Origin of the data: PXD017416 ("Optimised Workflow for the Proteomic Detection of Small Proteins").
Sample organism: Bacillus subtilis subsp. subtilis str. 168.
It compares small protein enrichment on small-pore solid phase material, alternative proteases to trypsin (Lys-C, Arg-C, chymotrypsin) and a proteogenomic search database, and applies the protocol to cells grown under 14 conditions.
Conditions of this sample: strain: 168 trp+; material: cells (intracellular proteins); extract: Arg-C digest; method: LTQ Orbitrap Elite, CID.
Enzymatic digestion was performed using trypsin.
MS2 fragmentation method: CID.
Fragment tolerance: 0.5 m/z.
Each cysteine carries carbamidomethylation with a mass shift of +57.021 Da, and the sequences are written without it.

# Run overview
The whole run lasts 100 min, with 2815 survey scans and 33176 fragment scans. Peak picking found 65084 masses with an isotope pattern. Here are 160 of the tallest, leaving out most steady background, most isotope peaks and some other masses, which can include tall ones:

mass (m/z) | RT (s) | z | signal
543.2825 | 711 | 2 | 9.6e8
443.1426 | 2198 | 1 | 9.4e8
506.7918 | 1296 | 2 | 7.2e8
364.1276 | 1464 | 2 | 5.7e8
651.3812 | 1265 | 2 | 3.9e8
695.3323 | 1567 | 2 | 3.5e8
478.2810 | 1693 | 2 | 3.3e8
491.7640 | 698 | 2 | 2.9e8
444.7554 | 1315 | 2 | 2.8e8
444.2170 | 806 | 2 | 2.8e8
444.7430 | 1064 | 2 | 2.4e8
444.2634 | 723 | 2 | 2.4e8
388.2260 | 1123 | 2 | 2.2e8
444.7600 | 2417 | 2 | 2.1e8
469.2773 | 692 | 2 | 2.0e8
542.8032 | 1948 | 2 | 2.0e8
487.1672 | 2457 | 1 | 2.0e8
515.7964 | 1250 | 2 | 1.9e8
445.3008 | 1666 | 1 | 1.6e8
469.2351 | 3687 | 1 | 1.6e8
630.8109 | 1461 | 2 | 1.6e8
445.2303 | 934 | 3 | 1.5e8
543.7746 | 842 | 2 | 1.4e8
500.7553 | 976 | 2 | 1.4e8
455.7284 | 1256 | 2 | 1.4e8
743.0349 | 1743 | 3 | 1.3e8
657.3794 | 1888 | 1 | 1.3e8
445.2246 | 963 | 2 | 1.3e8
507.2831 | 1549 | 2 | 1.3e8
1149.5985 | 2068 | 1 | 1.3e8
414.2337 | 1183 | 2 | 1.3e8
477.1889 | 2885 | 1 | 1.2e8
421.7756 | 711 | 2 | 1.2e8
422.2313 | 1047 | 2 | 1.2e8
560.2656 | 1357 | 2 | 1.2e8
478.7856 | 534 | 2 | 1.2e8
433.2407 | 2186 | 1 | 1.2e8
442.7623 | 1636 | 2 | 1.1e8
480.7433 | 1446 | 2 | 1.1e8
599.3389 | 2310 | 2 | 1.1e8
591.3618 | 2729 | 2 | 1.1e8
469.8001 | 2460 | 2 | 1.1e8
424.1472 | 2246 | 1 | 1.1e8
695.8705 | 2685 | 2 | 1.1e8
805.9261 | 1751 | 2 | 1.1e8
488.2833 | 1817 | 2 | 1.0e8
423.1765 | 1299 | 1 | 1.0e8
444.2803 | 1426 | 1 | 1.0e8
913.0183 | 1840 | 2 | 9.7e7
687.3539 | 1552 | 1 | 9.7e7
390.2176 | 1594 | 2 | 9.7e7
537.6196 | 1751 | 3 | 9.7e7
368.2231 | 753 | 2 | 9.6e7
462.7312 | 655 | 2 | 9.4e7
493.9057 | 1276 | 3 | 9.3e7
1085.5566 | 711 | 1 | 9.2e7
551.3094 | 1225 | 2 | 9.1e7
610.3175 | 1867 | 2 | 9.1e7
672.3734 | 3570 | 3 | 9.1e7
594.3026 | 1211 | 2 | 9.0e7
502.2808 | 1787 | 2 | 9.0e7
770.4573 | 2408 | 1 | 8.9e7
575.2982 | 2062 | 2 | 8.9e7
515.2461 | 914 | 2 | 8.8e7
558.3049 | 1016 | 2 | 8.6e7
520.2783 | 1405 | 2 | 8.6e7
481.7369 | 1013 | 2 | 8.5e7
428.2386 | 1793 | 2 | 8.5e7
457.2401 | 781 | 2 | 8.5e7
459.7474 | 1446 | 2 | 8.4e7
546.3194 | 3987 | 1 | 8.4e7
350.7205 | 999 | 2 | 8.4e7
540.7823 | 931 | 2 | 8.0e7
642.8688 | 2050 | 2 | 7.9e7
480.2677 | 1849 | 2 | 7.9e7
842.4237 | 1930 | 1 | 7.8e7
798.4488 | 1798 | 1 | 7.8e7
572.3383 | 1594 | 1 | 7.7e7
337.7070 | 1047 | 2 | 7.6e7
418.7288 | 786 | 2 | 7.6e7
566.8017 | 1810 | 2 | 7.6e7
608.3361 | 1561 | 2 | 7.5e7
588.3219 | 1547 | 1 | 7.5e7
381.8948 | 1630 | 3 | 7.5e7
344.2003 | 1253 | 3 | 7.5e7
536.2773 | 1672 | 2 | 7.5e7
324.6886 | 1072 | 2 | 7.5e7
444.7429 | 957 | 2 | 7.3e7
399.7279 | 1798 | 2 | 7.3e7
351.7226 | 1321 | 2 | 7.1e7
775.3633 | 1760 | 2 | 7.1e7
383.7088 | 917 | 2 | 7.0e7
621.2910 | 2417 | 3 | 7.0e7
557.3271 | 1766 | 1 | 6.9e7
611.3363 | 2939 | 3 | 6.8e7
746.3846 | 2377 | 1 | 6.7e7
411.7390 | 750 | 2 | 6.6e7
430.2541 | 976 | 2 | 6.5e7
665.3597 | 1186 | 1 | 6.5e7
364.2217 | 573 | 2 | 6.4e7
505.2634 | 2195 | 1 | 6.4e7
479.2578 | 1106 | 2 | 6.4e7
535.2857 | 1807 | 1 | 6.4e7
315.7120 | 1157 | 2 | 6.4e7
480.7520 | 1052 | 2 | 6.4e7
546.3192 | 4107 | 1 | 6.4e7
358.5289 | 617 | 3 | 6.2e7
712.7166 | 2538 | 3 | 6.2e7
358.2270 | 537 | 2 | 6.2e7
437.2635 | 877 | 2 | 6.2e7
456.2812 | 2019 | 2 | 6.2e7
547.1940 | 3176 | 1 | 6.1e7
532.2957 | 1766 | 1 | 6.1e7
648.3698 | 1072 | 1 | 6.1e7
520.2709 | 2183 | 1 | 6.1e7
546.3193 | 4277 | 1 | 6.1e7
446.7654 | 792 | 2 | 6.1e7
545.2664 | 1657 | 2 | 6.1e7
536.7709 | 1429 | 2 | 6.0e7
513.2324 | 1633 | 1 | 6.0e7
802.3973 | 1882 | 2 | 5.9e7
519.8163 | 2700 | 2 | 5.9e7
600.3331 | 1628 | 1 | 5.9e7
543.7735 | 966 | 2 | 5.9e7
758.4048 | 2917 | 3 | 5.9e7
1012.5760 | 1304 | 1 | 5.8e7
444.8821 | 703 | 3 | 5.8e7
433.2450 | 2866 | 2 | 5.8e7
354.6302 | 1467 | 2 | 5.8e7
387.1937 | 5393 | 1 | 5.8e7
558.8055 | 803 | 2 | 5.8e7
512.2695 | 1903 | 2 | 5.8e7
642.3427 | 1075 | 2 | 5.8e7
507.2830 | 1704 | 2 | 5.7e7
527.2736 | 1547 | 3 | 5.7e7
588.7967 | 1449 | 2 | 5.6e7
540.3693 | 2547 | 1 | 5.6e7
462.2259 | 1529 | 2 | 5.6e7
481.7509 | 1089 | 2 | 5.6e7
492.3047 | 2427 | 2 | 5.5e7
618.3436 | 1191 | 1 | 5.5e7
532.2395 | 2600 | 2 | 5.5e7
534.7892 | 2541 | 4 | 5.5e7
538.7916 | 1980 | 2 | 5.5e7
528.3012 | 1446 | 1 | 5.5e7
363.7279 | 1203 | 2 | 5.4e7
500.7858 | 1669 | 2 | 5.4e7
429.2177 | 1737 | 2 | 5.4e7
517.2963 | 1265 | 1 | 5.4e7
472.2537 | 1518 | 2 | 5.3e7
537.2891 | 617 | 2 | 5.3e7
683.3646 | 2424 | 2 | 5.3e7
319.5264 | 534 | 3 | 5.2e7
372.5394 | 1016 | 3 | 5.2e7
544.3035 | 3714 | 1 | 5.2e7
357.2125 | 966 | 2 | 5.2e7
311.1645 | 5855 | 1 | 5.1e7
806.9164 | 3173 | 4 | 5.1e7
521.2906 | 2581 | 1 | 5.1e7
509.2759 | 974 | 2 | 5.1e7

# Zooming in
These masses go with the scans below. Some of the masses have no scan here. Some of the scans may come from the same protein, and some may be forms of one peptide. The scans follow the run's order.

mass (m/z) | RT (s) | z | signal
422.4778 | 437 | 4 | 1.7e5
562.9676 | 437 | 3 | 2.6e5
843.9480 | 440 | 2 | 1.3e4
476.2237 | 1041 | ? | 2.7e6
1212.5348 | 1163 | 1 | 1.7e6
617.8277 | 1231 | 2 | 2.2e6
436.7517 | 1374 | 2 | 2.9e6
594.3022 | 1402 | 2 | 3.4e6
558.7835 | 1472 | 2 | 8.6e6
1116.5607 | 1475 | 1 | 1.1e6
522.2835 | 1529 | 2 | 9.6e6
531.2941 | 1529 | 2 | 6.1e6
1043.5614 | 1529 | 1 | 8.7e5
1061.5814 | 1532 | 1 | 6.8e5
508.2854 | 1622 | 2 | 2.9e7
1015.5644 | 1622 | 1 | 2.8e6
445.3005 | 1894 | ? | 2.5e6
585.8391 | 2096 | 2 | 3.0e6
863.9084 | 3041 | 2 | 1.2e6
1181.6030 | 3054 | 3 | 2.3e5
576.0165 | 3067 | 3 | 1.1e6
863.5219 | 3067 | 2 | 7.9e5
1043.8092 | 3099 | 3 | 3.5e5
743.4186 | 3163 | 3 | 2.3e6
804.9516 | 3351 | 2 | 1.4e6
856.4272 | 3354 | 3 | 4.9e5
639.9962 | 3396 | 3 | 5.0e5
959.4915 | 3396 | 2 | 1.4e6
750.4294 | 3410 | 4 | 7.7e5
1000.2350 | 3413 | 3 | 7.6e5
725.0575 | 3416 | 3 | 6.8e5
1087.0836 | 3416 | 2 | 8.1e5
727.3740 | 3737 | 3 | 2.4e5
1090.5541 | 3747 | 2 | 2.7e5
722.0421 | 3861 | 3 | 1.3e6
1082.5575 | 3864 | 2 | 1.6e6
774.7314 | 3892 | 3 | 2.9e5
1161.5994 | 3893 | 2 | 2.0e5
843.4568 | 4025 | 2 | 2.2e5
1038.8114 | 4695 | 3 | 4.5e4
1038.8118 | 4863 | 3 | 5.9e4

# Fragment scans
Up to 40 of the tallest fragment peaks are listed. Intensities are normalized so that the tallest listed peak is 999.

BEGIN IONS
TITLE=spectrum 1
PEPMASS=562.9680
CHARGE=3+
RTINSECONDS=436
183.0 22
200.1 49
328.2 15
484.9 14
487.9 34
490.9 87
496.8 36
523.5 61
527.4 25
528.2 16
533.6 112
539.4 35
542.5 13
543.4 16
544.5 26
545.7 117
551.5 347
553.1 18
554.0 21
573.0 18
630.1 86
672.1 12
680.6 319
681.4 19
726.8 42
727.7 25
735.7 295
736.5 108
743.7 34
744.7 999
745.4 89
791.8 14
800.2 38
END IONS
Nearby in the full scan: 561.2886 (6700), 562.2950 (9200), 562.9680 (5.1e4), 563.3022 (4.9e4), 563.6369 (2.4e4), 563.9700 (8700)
Possible peptides:
* AQQTNVAGQKTEKQR (prob. 0.90)
Protein: Uncharacterized protein YxjH (yxjH, P42319)
Annotation:
183.0,b2-NH3
200.1,b2
487.9,y8²⁺
490.9,y13-H2O³⁺ or y13-NH3³⁺
496.8,y13³⁺
523.5,y9²⁺
533.6,y14-H2O³⁺ or y14-NH3³⁺
539.4,y14³⁺
630.1,y11²⁺
680.6,y12²⁺
735.7,y13-H2O²⁺ or y13-NH3²⁺
744.7,y13²⁺

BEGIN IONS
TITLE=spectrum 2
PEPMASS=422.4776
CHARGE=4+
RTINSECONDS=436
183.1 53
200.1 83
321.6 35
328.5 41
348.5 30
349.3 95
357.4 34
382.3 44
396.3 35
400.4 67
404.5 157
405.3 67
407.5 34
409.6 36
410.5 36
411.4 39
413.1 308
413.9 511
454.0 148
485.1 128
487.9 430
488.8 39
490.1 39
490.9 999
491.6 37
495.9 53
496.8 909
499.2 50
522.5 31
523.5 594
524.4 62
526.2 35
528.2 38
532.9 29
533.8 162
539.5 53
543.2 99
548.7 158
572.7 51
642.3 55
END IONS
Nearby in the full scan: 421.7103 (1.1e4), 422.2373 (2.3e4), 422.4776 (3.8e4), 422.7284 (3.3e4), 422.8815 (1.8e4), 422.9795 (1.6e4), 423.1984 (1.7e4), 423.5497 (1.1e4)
The same neutral mass as scan 1, at another charge and at about the same time. Recurring here: that scan's b2, y8²⁺, y9²⁺ and y13³⁺.
Possible peptides:
* AQQTNVAGQKTEKQR (prob. 0.90)
Protein: Uncharacterized protein YxjH (yxjH, P42319)
Annotation:
183.1,b2-NH3
200.1,b2
349.3,y9³⁺
413.1,y3-H2O
454.0,y12³⁺
487.9,y8²⁺
496.8,y13³⁺
523.5,y9²⁺
526.2,b5-NH3
543.2,b5
642.3,b6

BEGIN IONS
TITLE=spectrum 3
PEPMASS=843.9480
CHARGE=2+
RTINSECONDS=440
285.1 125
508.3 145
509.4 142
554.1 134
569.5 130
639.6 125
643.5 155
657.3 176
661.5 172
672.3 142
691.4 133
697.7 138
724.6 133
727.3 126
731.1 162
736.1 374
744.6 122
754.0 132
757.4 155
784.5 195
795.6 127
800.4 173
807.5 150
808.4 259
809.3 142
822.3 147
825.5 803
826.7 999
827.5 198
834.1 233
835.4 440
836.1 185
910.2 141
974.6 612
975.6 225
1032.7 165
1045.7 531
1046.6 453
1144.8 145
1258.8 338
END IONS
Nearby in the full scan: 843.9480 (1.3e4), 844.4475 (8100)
Possible peptides:
* AQQTNVAGQKTEKQR (prob. 0.99)
Protein: Uncharacterized protein YxjH (yxjH, P42319)
Annotation:
643.5,y5-H2O
661.5,y5
744.6,y13²⁺
835.4,prec-H2O²⁺
974.6,y8
975.6,y8+i
1045.7,y9
1144.8,y10
1258.8,y11

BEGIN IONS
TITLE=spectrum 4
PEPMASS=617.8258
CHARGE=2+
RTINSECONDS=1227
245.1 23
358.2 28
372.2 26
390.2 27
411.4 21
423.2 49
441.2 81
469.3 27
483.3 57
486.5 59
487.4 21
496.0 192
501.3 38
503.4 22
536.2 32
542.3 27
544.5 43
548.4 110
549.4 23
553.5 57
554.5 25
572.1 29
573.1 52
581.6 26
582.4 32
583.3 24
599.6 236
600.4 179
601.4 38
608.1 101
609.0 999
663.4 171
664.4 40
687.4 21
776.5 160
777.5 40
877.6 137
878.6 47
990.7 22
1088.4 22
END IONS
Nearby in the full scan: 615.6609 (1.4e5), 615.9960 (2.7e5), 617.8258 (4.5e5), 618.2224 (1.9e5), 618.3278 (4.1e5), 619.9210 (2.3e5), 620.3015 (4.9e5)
Possible peptides:
* EDLTLDTAKTK (prob. 0.99)
Protein: Large ribosomal subunit protein uL4 (rplD, P42921)
Annotation:
245.1,b2
358.2,b3
441.2,b4-H2O
496.0,y9²⁺
548.4,y5
549.4,y5+i
553.5,y10²⁺
609.0,prec-H2O²⁺
663.4,y6
664.4,y6+i
687.4,b6
776.5,y7
777.5,y7+i
877.6,y8
878.6,y8+i
990.7,y9

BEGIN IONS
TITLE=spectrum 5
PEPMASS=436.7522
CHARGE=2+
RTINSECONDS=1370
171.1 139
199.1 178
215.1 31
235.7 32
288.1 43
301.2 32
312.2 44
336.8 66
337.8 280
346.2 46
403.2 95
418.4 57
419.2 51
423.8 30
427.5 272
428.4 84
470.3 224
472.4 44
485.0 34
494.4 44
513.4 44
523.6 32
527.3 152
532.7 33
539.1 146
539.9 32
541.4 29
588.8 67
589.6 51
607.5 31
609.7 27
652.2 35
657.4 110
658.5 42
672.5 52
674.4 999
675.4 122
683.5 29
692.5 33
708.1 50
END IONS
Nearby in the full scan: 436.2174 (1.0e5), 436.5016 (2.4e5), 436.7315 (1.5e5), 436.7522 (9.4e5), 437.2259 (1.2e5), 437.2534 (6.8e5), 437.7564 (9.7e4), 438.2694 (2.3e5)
Possible peptides:
* VVFGPTPR (prob. 0.65)
Protein: Large ribosomal subunit protein uL4 (rplD, P42921), if the peptide is right
Annotation:
171.1,a2
199.1,b2
235.7,y4²⁺
337.8,y6²⁺
346.2,b3
403.2,b4
427.5,prec-H2O²⁺
470.3,y4
527.3,y5
657.4,y6-NH3
658.5,y6-NH3+i
674.4,y6
675.4,y6+i

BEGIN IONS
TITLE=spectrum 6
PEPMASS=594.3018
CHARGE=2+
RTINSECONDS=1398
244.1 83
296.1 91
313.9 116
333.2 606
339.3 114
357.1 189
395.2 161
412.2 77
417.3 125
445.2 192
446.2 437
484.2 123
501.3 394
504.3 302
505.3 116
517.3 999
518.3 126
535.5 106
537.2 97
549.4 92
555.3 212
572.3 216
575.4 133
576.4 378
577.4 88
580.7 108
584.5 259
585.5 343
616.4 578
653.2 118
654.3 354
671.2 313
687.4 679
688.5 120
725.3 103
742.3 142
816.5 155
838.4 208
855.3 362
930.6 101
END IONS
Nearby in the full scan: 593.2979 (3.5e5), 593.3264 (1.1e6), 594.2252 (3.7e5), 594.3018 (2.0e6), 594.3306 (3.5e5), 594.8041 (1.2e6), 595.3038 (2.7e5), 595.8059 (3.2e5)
Possible peptides:
* ADANEAVALSAR (prob. 0.99)
Protein: Large ribosomal subunit protein uL4 (rplD, P42921)
Annotation:
333.2,y3
446.2,y4
484.2,b5-NH3
501.3,b5 or y10²⁺
517.3,y5
518.3,y5+i
555.3,b6-NH3
572.3,b6
585.5,prec-H2O²⁺
616.4,y6
653.2,b7-H2O
654.3,b7-NH3
671.2,b7
687.4,y7
688.5,y7+i
725.3,b8-NH3
742.3,b8
816.5,y8
838.4,b9-NH3
855.3,b9
930.6,y9

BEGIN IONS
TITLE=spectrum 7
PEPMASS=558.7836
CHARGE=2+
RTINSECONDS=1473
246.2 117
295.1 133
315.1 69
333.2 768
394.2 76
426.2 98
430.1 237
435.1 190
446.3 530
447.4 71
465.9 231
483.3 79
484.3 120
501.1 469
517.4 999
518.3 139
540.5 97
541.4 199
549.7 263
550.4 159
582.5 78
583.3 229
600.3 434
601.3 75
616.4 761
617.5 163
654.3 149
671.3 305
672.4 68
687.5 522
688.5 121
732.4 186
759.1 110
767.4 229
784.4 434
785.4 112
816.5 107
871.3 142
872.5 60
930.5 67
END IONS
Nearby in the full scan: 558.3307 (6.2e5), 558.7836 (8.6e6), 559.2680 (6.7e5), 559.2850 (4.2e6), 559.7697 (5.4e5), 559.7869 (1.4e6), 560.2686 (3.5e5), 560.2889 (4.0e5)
Against scan 6, this peptide measures about 71.04 Da lighter. The peaks in common include scan 6's y3, y4, y5, y6, y7, y8 and y9. Moved by the same mass: that scan's b7 to 600.3 (b6 here), b8 to 671.3 (b7 here), b9 to 784.4 (b8 here).
Possible peptides:
* DANEAVALSAR (prob. 0.99)
Protein: Large ribosomal subunit protein uL4 (rplD, P42921)
Annotation:
246.2,y2
315.1,y3-H2O
333.2,y3
430.1,b4
446.3,y4
447.4,y4+i
465.9,y9²⁺
483.3,b5-H2O
484.3,b5-NH3
501.1,b5 or y10²⁺
517.4,y5
518.3,y5+i
549.7,prec-H2O²⁺
583.3,b6-NH3
600.3,b6
601.3,b6+i
616.4,y6
617.5,y6+i
654.3,b7-NH3
671.3,b7
672.4,b7+i
687.5,y7
688.5,y7+i
767.4,b8-NH3
784.4,b8
785.4,b8+i
816.5,y8
871.3,b9
872.5,b9+i
930.5,y9

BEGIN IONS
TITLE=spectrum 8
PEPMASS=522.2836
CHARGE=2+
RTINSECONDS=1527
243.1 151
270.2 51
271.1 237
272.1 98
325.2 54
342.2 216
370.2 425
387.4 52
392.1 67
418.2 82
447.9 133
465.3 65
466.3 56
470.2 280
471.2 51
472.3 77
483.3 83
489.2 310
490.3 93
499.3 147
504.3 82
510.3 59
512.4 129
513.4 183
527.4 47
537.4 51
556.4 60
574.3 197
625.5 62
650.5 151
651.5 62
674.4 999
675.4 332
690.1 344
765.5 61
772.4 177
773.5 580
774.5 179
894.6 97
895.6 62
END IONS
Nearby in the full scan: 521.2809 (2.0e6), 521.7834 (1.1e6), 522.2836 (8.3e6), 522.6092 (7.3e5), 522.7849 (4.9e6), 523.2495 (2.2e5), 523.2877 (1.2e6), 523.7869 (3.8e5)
Possible peptides:
* GGGVVFGPTPR (prob. 0.99)
Protein: Large ribosomal subunit protein uL4 (rplD, P42921)
Annotation:
243.1,a4
271.1,b4
272.1,y2
342.2,a5
370.2,b5
387.4,y7²⁺
465.3,y9²⁺
470.2,y4
471.2,y4+i
499.3,b6-H2O
510.3,y5-NH3
513.4,prec-H2O²⁺
527.4,y5
556.4,b7-H2O
574.3,b7
674.4,y6
675.4,y6+i
772.4,b9
773.5,y7
774.5,y7+i

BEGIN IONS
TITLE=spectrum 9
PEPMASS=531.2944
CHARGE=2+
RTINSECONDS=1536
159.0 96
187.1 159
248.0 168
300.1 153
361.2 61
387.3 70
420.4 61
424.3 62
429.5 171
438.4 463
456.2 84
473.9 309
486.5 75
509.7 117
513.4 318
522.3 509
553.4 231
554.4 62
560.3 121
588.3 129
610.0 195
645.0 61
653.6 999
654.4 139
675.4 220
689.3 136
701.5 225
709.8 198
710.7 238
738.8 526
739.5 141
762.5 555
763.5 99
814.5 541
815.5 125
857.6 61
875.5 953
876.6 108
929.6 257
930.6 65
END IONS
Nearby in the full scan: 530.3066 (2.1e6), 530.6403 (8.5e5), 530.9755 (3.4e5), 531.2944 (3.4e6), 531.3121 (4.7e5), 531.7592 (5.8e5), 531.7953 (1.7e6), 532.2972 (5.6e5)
Possible peptides:
* SVLSSKVIDN (prob. 0.99)
Protein: Large ribosomal subunit protein uL4 (rplD, P42921)
Annotation:
159.0,a2
187.1,b2
248.0,y2
300.1,b3
361.2,y3
387.3,b4
438.4,y8²⁺
456.2,b5-H2O
522.3,prec-H2O²⁺
588.3,y5
675.4,y6
701.5,b7
762.5,y7
763.5,y7+i
814.5,b8
815.5,b8+i
857.6,y8-H2O
875.5,y8
876.6,y8+i
929.6,b9
930.6,b9+i

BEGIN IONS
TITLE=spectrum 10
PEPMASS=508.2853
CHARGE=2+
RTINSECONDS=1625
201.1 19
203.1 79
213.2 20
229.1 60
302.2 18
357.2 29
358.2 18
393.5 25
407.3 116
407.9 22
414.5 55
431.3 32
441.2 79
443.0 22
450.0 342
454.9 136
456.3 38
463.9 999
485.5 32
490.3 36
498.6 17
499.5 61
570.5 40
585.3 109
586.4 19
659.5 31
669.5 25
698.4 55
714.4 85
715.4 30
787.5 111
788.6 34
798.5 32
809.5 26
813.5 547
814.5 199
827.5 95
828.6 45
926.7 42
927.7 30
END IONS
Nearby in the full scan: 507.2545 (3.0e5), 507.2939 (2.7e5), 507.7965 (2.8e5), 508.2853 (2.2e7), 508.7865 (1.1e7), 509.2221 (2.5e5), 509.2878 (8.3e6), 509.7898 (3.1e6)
Possible peptides:
* VEKVEEVLA (prob. 0.99)
Protein: Large ribosomal subunit protein uL4 (rplD, P42921)
Annotation:
201.1,a2
203.1,y2
229.1,b2
302.2,y3
357.2,b3
407.3,b7²⁺
431.3,y4
450.0,y8-H2O²⁺
454.9,b8-H2O²⁺
456.3,b4
463.9,b8²⁺
499.5,prec-H2O²⁺
585.3,b5
586.4,b5+i
659.5,y6
714.4,b6
715.4,b6+i
787.5,y7
788.6,y7+i
813.5,b7
814.5,b7+i
926.7,b8
927.7,b8+i

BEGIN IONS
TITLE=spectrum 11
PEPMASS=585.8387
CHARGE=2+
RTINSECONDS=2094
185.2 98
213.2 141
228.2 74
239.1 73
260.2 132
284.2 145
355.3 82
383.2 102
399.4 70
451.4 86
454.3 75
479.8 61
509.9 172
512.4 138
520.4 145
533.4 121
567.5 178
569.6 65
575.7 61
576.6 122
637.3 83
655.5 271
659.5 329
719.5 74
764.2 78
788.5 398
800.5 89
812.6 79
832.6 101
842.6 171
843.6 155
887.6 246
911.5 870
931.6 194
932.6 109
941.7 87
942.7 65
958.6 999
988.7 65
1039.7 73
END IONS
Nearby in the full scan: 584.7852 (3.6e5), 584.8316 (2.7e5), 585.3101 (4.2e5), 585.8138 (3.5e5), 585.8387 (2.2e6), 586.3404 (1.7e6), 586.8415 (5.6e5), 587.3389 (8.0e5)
Possible peptides:
* VIAVEGDQVKL (prob. 0.99)
Protein: Translational regulator CsrA (csrA, P33911)
Annotation:
185.2,a2
213.2,b2
260.2,y2
284.2,b3
355.3,a4
383.2,b4
479.8,y9²⁺
512.4,b5
520.4,b10²⁺
569.6,b6
659.5,y6
788.5,y7
812.6,b8
887.6,y8
911.5,b9
958.6,y9
1039.7,b10

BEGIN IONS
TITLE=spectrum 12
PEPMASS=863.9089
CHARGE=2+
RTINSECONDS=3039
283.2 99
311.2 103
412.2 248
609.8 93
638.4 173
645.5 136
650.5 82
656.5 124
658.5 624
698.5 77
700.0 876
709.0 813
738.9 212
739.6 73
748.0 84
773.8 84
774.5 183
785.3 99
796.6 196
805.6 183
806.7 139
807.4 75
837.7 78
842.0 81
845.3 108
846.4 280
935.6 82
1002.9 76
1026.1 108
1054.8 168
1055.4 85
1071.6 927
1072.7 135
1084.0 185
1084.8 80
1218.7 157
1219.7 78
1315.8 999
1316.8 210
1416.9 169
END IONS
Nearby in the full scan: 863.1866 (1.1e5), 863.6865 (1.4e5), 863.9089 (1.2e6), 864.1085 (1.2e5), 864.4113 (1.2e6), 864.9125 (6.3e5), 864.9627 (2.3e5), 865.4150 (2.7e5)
Possible peptides:
* FYTPFPTVEHFQDV (prob. 0.99)
Protein: Uncharacterized protein YczJ (yczJ, O31484)
Annotation:
283.2,a2
311.2,b2
412.2,b3
638.4,b5-H2O
645.5,y5
656.5,b5
658.5,y11²⁺
700.0,y12-H2O²⁺
709.0,y12²⁺
748.0,b12²⁺
774.5,y6
805.6,b13²⁺
935.6,b8-H2O
1071.6,y9
1072.7,y9+i
1218.7,y10
1219.7,b10
1315.8,y11
1316.8,y11+i
1416.9,y12

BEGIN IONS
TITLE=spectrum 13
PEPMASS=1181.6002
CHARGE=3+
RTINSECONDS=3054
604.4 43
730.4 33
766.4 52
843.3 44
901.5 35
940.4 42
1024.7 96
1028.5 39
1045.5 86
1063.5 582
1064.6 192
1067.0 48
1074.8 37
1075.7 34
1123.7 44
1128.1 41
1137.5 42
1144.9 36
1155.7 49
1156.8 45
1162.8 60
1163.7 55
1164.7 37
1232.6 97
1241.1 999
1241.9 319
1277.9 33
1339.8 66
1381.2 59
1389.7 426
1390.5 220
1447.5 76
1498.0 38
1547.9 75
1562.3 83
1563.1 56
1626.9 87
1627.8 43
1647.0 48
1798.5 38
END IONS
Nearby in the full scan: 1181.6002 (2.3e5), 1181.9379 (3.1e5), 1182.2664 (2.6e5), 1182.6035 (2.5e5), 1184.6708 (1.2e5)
Possible peptides:
* VAYVKPAADLTDLNNVIVVNRDVPTVDTEEEGS (prob. 0.90)
Protein: Cell shape-determining protein MreC (mreC, Q01466)
Annotation:
766.4,y7
843.3,b16²⁺
940.4,b18-H2O²⁺
1045.5,y10-H2O
1063.5,y10
1064.6,y10+i
1162.8,y11
1163.7,y11+i
1241.1,b23²⁺
1277.9,y12
1389.7,b26²⁺
1547.9,y14
1562.3,b29²⁺
1647.0,y15

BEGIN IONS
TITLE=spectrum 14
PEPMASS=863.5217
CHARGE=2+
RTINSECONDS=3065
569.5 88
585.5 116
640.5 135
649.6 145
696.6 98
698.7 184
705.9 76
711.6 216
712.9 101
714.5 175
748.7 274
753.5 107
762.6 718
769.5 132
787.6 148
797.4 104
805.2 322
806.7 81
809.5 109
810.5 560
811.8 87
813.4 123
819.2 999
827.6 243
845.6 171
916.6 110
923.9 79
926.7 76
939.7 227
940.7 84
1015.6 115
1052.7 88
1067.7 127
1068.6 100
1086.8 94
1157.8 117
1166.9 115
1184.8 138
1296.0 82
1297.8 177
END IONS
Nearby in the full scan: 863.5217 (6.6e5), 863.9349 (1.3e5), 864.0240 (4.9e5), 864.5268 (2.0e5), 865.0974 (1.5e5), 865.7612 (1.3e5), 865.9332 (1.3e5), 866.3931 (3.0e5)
Relative to scan 10, this peptide measures about 710.47 Da heavier. The peaks in common include that scan's y7. Shifted by that mass, divided by the ion's charge: scan 10's b2 to 939.7 (b9 here), b3 to 1067.7 (b10 here), b4 to 1166.9 (b11 here), b5 to 1296.0 (b12 here), b7²⁺ to 762.6 (b14²⁺ here).
Possible peptides:
* LLITKAAVEKVEEVLA (prob. 0.99)
Protein: Large ribosomal subunit protein uL4 (rplD, P42921)
Annotation:
569.5,b5
640.5,b6
711.6,b7
762.6,b14²⁺
787.6,y7
810.5,b8
819.2,b15²⁺
916.6,y8
939.7,b9
940.7,b9+i
1015.6,y9
1067.7,b10
1086.8,y10
1157.8,y11
1166.9,b11
1296.0,b12

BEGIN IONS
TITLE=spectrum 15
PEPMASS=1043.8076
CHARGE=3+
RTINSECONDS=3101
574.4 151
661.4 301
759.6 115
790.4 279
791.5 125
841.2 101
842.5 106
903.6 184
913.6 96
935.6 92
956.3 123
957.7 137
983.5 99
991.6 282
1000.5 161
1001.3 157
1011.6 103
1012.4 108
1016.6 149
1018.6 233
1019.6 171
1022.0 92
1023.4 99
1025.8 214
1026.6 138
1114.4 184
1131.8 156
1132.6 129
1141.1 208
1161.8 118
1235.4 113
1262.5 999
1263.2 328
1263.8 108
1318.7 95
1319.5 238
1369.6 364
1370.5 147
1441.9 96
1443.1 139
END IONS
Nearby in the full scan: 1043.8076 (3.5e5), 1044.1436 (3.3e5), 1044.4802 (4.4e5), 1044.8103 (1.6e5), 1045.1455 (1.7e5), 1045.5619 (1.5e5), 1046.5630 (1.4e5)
Possible peptides:
* MNM[+15.9949]TINEDALNWYKEELDLESGDQVR (prob. 0.60)
* M[+15.9949]NMTINEDALNWYKEELDLESGDQVR (prob. 0.40)
The fragments leave the site open.
Protein: Pyruvate dehydrogenase inhibitor (pdhI, Q45063)
Annotation (top candidate):
574.4,y5
661.4,y6
759.6,y13²⁺
790.4,y7
791.5,y7+i
841.2,y14²⁺
903.6,y8
935.6,b15²⁺
1018.6,y9
1019.6,y9+i
1114.4,b18²⁺
1131.8,y10 or y19-H2O²⁺
1161.8,b19-H2O²⁺
1235.4,b20²⁺
1262.5,y21²⁺
1318.7,y22²⁺
1369.6,y23²⁺
1443.1,y24²⁺

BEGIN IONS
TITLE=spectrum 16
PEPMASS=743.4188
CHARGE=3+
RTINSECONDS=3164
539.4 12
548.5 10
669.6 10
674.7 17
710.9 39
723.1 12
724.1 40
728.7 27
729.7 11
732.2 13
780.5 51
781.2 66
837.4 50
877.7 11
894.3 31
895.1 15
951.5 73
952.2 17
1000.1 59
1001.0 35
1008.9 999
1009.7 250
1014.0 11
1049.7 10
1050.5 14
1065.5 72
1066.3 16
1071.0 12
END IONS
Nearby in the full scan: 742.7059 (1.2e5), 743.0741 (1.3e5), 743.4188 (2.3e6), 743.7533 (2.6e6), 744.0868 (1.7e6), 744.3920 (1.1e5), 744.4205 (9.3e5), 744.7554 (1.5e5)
Possible peptides:
* VIDNNIIVLEDLTLDTAKTK (prob. 0.99)
Protein: Large ribosomal subunit protein uL4 (rplD, P42921)
Annotation:
724.1,y13²⁺
780.5,y14²⁺
837.4,y15²⁺
894.3,y16²⁺
1008.9,y18²⁺
1065.5,y19²⁺

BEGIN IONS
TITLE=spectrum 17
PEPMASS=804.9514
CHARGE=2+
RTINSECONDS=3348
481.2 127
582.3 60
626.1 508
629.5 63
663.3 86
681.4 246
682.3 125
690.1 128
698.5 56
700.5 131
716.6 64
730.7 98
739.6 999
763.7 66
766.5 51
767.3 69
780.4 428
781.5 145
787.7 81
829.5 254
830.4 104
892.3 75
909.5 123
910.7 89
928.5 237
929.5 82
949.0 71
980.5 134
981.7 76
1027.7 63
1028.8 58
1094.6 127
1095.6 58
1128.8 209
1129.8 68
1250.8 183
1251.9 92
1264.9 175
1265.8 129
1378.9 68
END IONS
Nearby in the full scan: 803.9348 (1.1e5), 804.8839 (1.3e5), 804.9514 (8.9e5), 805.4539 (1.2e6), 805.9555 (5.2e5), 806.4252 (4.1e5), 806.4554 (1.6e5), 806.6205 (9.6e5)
Possible peptides:
* NIPGVTVVEANGINVL (prob. 0.99)
Protein: Large ribosomal subunit protein uL4 (rplD, P42921)
Annotation:
481.2,b5
582.3,b6
629.5,y6
663.3,b7-H2O
681.4,b7
682.3,b7+i
700.5,y7
780.4,b8
781.5,b8+i
829.5,y8
830.4,y8+i
909.5,b9
910.7,b9+i
928.5,y9
929.5,y9+i
980.5,b10
981.7,b10+i
1027.7,y10
1094.6,b11
1095.6,b11+i
1128.8,y11
1129.8,y11+i
1378.9,b14

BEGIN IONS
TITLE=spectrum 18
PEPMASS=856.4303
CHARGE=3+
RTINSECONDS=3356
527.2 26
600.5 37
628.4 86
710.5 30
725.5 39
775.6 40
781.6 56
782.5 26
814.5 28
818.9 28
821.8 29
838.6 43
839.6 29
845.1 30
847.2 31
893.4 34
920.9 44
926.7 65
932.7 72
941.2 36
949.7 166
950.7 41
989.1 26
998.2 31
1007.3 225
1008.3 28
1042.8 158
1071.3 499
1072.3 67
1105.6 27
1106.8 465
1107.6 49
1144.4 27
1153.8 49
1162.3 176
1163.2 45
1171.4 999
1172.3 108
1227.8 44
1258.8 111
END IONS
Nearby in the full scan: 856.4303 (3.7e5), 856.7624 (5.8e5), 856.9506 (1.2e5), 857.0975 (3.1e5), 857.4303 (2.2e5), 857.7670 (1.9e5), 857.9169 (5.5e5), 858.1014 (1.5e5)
Possible peptides:
* LIEAGADGMFTDFPEKASALLKNE (prob. 0.99)
Protein: Uncharacterized protein YqiK (yqiK, P54527)
Annotation:
600.5,y11²⁺
920.9,y16²⁺
949.7,y17²⁺
1007.3,y18²⁺
1042.8,y19²⁺
1071.3,y20²⁺
1106.8,y21²⁺
1153.8,b22²⁺
1162.3,y22-H2O²⁺
1171.4,y22²⁺
1227.8,y23²⁺

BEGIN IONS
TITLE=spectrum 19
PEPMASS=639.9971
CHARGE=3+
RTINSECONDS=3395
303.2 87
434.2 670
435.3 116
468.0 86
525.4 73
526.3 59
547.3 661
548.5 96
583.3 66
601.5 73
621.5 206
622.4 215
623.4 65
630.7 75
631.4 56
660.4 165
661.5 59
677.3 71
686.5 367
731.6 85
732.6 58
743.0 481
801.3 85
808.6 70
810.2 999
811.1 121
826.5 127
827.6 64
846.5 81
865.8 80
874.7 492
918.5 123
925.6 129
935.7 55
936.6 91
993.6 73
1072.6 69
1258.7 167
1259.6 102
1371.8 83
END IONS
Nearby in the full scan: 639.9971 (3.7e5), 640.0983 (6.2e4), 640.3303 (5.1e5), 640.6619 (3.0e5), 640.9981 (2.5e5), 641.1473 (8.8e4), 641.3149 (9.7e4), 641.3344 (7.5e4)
Possible peptides:
* GIEPNESVVFDAILMQR (prob. 0.99)
Protein: Large ribosomal subunit protein uL4 (rplD, P42921)
Annotation:
303.2,y2
434.2,y3
435.3,y3+i
547.3,y4
548.5,y4+i
622.4,b6-H2O
660.4,y5
661.5,y5+i
677.3,b13-H2O²⁺
686.5,b13²⁺
731.6,y6
743.0,b14²⁺
801.3,y14-H2O²⁺ or y14-NH3²⁺
810.2,y14²⁺
826.5,b8
827.6,b8+i
846.5,y7
865.8,y15-H2O²⁺
874.7,y15²⁺
925.6,b9
993.6,y8
1072.6,b10
1258.7,b12
1259.6,b12+i
1371.8,b13

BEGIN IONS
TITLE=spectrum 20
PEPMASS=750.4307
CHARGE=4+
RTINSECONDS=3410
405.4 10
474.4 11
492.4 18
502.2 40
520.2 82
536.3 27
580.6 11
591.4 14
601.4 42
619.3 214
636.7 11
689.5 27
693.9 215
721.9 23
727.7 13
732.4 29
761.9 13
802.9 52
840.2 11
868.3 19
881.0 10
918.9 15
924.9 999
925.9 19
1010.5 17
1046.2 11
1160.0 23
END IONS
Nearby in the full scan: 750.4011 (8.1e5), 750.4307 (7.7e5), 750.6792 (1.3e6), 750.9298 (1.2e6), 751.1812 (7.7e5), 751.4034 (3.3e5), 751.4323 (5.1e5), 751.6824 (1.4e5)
Possible peptides:
* NIPGVTVVEANGINVLDVVNHEKLLITK (prob. 0.90)
Protein: Large ribosomal subunit protein uL4 (rplD, P42921)
Annotation:
924.9,y16²⁺ or y26³⁺
1160.0,y21²⁺

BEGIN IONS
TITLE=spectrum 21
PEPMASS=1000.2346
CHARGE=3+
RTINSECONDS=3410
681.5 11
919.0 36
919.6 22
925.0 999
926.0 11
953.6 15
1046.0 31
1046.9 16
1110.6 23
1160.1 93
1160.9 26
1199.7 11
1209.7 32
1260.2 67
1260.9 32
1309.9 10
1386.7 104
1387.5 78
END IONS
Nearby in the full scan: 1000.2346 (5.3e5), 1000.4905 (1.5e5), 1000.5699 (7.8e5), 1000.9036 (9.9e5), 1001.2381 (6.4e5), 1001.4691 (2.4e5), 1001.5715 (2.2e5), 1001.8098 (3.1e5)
Possible peptides:
* NIPGVTVVEANGINVLDVVNHEKLLITK (prob. 0.60)
Protein: Large ribosomal subunit protein uL4 (rplD, P42921), if the peptide is right
Annotation:
681.5,b7
925.0,y16²⁺
1046.0,y19²⁺
1110.6,y20²⁺
1160.1,y21²⁺
1260.2,y23²⁺
1386.7,y26²⁺

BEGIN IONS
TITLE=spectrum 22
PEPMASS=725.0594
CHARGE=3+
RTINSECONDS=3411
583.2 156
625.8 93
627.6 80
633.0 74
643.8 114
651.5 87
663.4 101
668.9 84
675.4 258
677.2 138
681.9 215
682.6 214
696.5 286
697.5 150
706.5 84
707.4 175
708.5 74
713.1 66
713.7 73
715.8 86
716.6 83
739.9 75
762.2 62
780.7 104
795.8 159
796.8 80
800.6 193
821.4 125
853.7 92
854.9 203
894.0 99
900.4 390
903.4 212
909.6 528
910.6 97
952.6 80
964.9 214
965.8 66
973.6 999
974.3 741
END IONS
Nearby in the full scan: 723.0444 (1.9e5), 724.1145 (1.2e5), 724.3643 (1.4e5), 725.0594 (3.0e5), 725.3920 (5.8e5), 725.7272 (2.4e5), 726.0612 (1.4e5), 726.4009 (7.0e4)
Possible peptides:
* NIPGVTVVEANGINVLDVVNH (prob. 0.90)
Protein: Large ribosomal subunit protein uL4 (rplD, P42921)
Annotation:
583.2,y5
696.5,y6
780.7,b8
853.7,b17²⁺
903.4,b18²⁺
909.6,y8 or b9
973.6,y19²⁺

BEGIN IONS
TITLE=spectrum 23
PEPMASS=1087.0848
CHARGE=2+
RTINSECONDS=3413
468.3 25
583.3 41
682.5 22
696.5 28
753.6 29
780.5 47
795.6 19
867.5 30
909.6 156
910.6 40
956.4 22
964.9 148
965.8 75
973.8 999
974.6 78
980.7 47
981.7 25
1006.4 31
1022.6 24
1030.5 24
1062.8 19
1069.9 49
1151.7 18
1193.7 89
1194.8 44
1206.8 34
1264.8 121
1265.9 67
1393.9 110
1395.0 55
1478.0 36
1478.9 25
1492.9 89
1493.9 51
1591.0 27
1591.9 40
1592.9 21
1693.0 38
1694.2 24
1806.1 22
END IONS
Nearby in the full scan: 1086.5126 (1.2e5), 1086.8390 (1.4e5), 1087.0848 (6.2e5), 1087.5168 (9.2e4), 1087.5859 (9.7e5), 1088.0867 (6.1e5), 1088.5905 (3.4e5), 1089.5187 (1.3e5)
The same neutral mass as scan 22, at another charge and at about the same time. Recurring here: that scan's b8, y5, y6 and y19²⁺.
Possible peptides:
* NIPGVTVVEANGINVLDVVNH (prob. 0.99)
Protein: Large ribosomal subunit protein uL4 (rplD, P42921)
Annotation:
468.3,y4
583.3,y5
696.5,y6
780.5,b8
795.6,y7
909.6,y8 or b9
973.8,y19²⁺
980.7,b10
981.7,b10+i
1022.6,y9
1062.8,y10-NH3
1151.7,b12
1193.7,y11
1194.8,y11+i
1264.8,y12 or b13
1393.9,y13
1395.0,y13+i
1478.0,b15
1478.9,b15+i
1492.9,y14
1493.9,y14+i
1591.0,b16
1591.9,y15
1592.9,y15+i
1693.0,y16
1694.2,y16+i

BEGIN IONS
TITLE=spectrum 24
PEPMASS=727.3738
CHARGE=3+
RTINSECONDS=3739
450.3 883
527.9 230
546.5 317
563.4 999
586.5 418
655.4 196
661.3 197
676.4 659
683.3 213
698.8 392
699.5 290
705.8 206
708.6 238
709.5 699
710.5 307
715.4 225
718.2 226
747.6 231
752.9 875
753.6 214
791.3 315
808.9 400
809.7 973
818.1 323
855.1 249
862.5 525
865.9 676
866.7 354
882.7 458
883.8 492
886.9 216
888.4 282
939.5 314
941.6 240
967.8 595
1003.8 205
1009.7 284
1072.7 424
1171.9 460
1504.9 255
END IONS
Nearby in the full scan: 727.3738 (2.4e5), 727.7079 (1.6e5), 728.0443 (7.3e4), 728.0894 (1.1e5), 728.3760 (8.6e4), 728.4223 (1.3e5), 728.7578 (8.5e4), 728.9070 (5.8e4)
Possible peptides:
* VFGIEPNESVVFDAILM[+15.9949]QR (prob. 0.99)
Protein: Large ribosomal subunit protein uL4 (rplD, P42921)
Annotation:
450.3,y3
527.9,b10-H2O²⁺
546.5,b5
563.4,y4
586.5,b11²⁺
676.4,y5
708.6,b13-H2O²⁺
747.6,y6
752.9,b14²⁺
809.7,b15²⁺
818.1,y14²⁺
862.5,y7
865.9,b16²⁺
882.7,y15²⁺
967.8,y17²⁺
1003.8,b18²⁺
1009.7,y8
1072.7,b10
1171.9,b11
1504.9,b14

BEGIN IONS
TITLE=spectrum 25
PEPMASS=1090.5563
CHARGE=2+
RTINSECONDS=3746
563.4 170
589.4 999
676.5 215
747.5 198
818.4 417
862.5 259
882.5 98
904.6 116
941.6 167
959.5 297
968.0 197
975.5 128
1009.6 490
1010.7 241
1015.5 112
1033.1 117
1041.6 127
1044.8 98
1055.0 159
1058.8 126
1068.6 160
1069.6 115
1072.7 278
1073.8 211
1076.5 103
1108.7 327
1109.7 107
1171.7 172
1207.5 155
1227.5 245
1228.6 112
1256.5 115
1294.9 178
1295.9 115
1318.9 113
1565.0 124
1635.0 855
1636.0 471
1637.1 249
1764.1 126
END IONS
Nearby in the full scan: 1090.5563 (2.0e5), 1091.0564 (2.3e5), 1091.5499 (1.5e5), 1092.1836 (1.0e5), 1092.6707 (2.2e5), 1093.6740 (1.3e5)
The same neutral mass as scan 24, in a different charge state and at about the same time. Shared peaks include that scan's b11, y4, y5, y6, y7, y8, y14²⁺ and y15²⁺.
Possible peptides:
* VFGIEPNESVVFDAILM[+15.9949]QR (prob. 0.99)
Protein: Large ribosomal subunit protein uL4 (rplD, P42921)
Annotation:
563.4,y4
676.5,y5
747.5,y6
818.4,y14²⁺
862.5,y7
882.5,y15²⁺
1009.6,y8
1010.7,y8+i
1072.7,b10
1073.8,b10+i
1108.7,y9
1109.7,y9+i
1171.7,b11
1294.9,y11
1295.9,y11+i
1318.9,b12
1635.0,y14
1636.0,y14+i
1764.1,y15

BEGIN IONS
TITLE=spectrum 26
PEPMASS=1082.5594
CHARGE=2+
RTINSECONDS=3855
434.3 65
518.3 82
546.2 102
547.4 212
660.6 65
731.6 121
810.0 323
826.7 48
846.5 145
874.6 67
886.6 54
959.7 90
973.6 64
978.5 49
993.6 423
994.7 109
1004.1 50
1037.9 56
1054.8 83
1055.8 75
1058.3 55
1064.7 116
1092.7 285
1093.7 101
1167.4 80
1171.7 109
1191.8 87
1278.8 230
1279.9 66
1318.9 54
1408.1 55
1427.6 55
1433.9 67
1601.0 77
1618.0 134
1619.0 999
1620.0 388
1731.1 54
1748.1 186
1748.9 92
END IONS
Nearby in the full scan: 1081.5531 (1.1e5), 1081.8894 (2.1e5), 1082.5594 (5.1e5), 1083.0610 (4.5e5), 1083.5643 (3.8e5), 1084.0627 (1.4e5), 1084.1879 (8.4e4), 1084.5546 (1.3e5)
Compared with scan 25, the neutral mass is about 15.99 Da lighter. The peaks in common include scan 25's b11 and b12. Shifted by that mass: that scan's y4 to 547.4, y5 to 660.6, y6 to 731.6, y7 to 846.5, y8 to 993.6.
Possible peptides:
* VFGIEPNESVVFDAILMQR (prob. 0.99)
Protein: Large ribosomal subunit protein uL4 (rplD, P42921)
Annotation:
434.3,y3
518.3,a5
547.4,y4
660.6,y5
731.6,y6
810.0,y14²⁺
846.5,y7
874.6,y15²⁺
886.6,b8
959.7,y17²⁺
973.6,b9
993.6,y8
994.7,y8+i
1054.8,b10-H2O
1092.7,y9
1093.7,y9+i
1171.7,b11
1191.8,y10
1278.8,y11
1279.9,y11+i
1318.9,b12
1433.9,b13
1618.0,b15
1619.0,y14
1620.0,y14+i
1731.1,b16
1748.1,y15
1748.9,y15+i

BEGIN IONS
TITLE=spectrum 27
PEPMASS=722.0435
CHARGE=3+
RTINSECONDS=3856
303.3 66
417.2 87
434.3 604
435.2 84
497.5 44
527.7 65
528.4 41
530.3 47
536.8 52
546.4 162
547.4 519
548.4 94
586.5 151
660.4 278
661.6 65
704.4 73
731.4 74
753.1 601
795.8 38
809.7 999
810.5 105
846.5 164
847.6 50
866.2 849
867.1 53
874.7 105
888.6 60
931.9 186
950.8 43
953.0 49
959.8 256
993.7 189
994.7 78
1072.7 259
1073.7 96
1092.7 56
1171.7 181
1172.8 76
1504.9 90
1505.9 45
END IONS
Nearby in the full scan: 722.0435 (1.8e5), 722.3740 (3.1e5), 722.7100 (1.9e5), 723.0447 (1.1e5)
The same neutral mass as scan 26, in a different charge state and at about the same time. Shared peaks include scan 26's y4, y5, y6, y7, y8, y9, y15²⁺ and y17²⁺.
Possible peptides:
* VFGIEPNESVVFDAILMQR (prob. 0.99)
Protein: Large ribosomal subunit protein uL4 (rplD, P42921)
Annotation:
303.3,y2
417.2,b4 or y3-NH3
434.3,y3
435.2,y3+i
497.5,y8²⁺
527.7,b10-H2O²⁺
530.3,y4-NH3
536.8,b10²⁺
546.4,b5
547.4,y4
548.4,y4+i
586.5,b11²⁺
660.4,y5
661.6,y5+i
704.4,y12²⁺
731.4,y6
753.1,b14²⁺
809.7,b15²⁺
846.5,y7
847.6,y7+i
866.2,b16²⁺
874.7,y15²⁺
931.9,b17²⁺
950.8,y17-H2O²⁺
959.8,y17²⁺
993.7,y8
994.7,y8+i
1072.7,b10
1073.7,b10+i
1092.7,y9
1171.7,b11
1172.8,b11+i
1504.9,b14
1505.9,b14+i

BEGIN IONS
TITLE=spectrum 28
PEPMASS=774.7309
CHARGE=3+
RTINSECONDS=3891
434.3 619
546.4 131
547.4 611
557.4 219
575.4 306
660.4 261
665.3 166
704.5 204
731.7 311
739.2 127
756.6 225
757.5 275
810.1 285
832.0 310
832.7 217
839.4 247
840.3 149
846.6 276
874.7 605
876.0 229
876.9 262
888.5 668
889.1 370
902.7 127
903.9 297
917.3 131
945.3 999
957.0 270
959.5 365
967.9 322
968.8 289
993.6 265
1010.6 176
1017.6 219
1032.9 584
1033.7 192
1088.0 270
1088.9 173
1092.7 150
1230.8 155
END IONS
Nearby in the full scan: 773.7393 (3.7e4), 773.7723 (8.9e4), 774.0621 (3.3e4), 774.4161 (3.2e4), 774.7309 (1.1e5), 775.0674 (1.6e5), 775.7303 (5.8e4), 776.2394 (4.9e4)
Compared with scan 27, this peptide measures about 158.06 Da heavier. Shared peaks include scan 27's y4, y5, y6, y7, y8, y9, y15²⁺ and y17²⁺. Moved by the same mass, divided by the ion's charge: that scan's b10 to 1230.8 (b12 here), b14²⁺ to 832.0 (b16²⁺ here), b15²⁺ to 888.5 (b17²⁺ here), b16²⁺ to 945.3 (b18²⁺ here), b17²⁺ to 1010.6 (b19²⁺ here).
Possible peptides:
* ASVFGIEPNESVVFDAILMQR (prob. 0.99)
Protein: Large ribosomal subunit protein uL4 (rplD, P42921)
Annotation:
434.3,y3
547.4,y4
557.4,b6-H2O or b11-H2O²⁺
575.4,b6
660.4,y5
704.5,b7 or y12²⁺
731.7,y6
739.2,b14²⁺
810.1,y14²⁺
832.0,b16²⁺
846.6,y7
874.7,y15²⁺
888.5,b17²⁺
945.3,b18²⁺
959.5,y17²⁺
993.6,y8
1010.6,b19²⁺
1032.9,y18²⁺
1092.7,y9
1230.8,b12

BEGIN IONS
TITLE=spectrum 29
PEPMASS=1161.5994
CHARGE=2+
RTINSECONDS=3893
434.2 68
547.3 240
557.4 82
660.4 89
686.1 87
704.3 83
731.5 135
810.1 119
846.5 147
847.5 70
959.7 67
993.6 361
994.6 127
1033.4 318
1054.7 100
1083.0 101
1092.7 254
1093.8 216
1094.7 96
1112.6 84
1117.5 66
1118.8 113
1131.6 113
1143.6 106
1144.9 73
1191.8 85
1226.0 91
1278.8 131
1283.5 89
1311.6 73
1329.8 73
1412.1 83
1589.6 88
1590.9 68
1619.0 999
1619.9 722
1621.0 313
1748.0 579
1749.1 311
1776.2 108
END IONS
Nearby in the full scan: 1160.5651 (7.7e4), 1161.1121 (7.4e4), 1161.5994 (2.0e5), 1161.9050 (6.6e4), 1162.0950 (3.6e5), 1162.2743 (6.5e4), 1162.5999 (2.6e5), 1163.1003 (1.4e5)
The same neutral mass as scan 28, in a different charge state and at about the same time. Recurring here: that scan's y5, y6, y7, y8, y9, y14²⁺, y17²⁺ and y18²⁺.
Possible peptides:
* ASVFGIEPNESVVFDAILMQR (prob. 0.99)
Protein: Large ribosomal subunit protein uL4 (rplD, P42921)
Annotation:
434.2,y3
547.3,y4
557.4,b6-H2O
660.4,y5
704.3,b7 or y12²⁺
731.5,y6
810.1,y14²⁺
846.5,y7
847.5,y7+i
959.7,y17²⁺
993.6,y8
994.6,y8+i
1033.4,y18²⁺
1083.0,y19²⁺
1092.7,y9
1093.8,y9+i
1131.6,b11
1191.8,y10
1278.8,y11
1311.6,b13-H2O
1329.8,b13
1619.0,y14
1619.9,y14+i
1748.0,y15
1749.1,y15+i

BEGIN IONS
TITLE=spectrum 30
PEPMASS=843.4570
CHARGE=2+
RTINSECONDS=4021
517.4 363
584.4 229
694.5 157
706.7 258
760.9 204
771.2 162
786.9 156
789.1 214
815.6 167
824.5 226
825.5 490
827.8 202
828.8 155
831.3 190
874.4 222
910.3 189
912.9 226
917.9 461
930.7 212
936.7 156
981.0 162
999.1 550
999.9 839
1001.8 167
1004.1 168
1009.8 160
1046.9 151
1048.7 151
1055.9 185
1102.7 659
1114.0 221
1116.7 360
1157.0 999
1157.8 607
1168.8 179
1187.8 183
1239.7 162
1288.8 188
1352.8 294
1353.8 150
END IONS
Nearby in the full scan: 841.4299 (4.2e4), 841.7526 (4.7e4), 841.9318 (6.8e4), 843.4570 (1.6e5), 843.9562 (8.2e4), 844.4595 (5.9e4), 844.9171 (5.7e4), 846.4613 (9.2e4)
Possible peptides: no peptide assigned

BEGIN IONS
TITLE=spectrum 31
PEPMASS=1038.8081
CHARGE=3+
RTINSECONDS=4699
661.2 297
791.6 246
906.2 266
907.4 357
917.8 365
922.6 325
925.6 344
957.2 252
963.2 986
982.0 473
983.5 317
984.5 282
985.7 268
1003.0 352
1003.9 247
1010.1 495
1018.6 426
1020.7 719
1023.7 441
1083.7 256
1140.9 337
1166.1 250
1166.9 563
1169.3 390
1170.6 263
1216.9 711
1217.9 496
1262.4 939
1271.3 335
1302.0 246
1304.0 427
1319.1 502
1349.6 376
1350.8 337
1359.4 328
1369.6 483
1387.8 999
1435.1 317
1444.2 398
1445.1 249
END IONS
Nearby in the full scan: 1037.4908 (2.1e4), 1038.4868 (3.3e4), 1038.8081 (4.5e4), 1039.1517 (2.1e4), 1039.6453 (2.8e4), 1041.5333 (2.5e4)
Possible peptides:
* MNMTINEDALN[+0.9840]WYKEELDLESGDQVR (prob. 0.55)
Protein: Pyruvate dehydrogenase inhibitor (pdhI, Q45063), if the peptide is right
Annotation:
661.2,y6
957.2,y24³⁺
1018.6,y9
1083.7,y18²⁺
1140.9,y19²⁺
1271.3,b21²⁺
1319.1,y22²⁺
1369.6,y23²⁺
1435.1,y24²⁺

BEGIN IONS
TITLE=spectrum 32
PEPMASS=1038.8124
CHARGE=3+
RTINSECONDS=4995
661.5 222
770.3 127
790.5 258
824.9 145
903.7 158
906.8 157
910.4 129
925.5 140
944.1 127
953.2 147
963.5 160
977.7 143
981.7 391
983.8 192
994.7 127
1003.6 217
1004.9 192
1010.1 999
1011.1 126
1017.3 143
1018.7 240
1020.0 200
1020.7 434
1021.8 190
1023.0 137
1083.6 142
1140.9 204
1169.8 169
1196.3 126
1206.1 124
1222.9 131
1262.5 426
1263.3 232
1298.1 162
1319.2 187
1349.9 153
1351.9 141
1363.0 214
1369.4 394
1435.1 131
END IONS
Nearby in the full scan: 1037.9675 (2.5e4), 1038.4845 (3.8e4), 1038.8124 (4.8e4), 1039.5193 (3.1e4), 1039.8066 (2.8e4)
Possible peptides:
* MNMTINEDALN[+0.9840]WYKEELDLESGDQVR (prob. 0.50)
* MNMTINEDALNWYKEELDLESGDQVR as its M+1 isotope (prob. 0.10)
The extra dalton could be deamidation or an isotope peak.
Protein: Pyruvate dehydrogenase inhibitor (pdhI, Q45063), if the peptide is right
Annotation (top candidate):
661.5,y6
790.5,y7
903.7,y8
1003.6,b9-NH3
1018.7,y9
1020.7,b9
1021.8,b9+i
1083.6,y18²⁺
1262.5,b21-H2O²⁺ or y21²⁺
1319.2,y22²⁺
1369.4,y23²⁺

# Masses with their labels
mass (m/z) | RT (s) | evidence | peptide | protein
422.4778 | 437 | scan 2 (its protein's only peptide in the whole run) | AQQTNVAGQKTEKQR | yxjH (rests on one peptide)
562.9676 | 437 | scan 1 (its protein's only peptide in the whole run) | AQQTNVAGQKTEKQR | yxjH (rests on one peptide)
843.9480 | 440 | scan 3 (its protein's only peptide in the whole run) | AQQTNVAGQKTEKQR | yxjH (rests on one peptide)
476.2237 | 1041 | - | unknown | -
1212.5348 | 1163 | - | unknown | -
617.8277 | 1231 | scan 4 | EDLTLDTAKTK | rplD
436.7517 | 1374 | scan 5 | VVFGPTPR (uncertain) | rplD, if the peptide is right
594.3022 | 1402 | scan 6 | ADANEAVALSAR | rplD
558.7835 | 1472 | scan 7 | DANEAVALSAR | rplD
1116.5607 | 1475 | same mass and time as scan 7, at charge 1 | DANEAVALSAR | rplD
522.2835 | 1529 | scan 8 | GGGVVFGPTPR | rplD
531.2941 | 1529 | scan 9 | SVLSSKVIDN | rplD
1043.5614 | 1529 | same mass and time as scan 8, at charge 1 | GGGVVFGPTPR | rplD
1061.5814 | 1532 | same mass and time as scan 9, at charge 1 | SVLSSKVIDN | rplD
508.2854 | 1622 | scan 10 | VEKVEEVLA | rplD
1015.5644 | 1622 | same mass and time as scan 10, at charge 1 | VEKVEEVLA | rplD
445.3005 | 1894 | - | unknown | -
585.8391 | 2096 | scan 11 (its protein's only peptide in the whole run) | VIAVEGDQVKL | csrA (rests on one peptide)
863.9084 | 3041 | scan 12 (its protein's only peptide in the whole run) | FYTPFPTVEHFQDV | yczJ (rests on one peptide)
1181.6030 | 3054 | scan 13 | VAYVKPAADLTDLNNVIVVNRDVPTVDTEEEGS | mreC
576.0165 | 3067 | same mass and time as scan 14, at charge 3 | LLITKAAVEKVEEVLA | rplD
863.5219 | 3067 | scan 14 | LLITKAAVEKVEEVLA | rplD
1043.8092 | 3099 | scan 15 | MNM[+15.9949]TINEDALNWYKEELDLESGDQVR (site uncertain) | pdhI
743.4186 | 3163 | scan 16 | VIDNNIIVLEDLTLDTAKTK | rplD
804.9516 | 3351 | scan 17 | NIPGVTVVEANGINVL | rplD
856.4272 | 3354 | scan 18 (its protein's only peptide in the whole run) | LIEAGADGMFTDFPEKASALLKNE | yqiK (rests on one peptide)
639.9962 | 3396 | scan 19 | GIEPNESVVFDAILMQR | rplD
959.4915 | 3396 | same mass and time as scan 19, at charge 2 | GIEPNESVVFDAILMQR | rplD
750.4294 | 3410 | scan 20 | NIPGVTVVEANGINVLDVVNHEKLLITK | rplD
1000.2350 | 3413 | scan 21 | NIPGVTVVEANGINVLDVVNHEKLLITK (uncertain) | rplD, if the peptide is right
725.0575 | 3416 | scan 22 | NIPGVTVVEANGINVLDVVNH | rplD
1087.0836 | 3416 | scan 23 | NIPGVTVVEANGINVLDVVNH | rplD
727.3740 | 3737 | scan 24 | VFGIEPNESVVFDAILM[+15.9949]QR | rplD
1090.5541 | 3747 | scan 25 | VFGIEPNESVVFDAILM[+15.9949]QR | rplD
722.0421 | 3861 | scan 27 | VFGIEPNESVVFDAILMQR | rplD
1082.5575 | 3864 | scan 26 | VFGIEPNESVVFDAILMQR | rplD
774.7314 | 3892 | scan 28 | ASVFGIEPNESVVFDAILMQR | rplD
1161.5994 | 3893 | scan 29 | ASVFGIEPNESVVFDAILMQR | rplD
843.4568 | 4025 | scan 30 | unknown | -
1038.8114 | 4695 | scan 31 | MNMTINEDALN[+0.9840]WYKEELDLESGDQVR (uncertain) | pdhI, if the peptide is right
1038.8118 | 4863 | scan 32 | MNMTINEDALN[+0.9840]WYKEELDLESGDQVR (uncertain) | pdhI, if the peptide is right

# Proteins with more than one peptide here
- Scans 4, 6, 7, 8, 9, 10, 14, 16, 17, 19, 20, 22, 23, 24, 25, 26, 27, 28 and 29: 14 peptides of Large ribosomal subunit protein uL4 (rplD, P42921). These scans cover residues 21-41, 85-95, 112-137 and 157-207 of its 207 residues. Scans 5 and 21 may belong here too.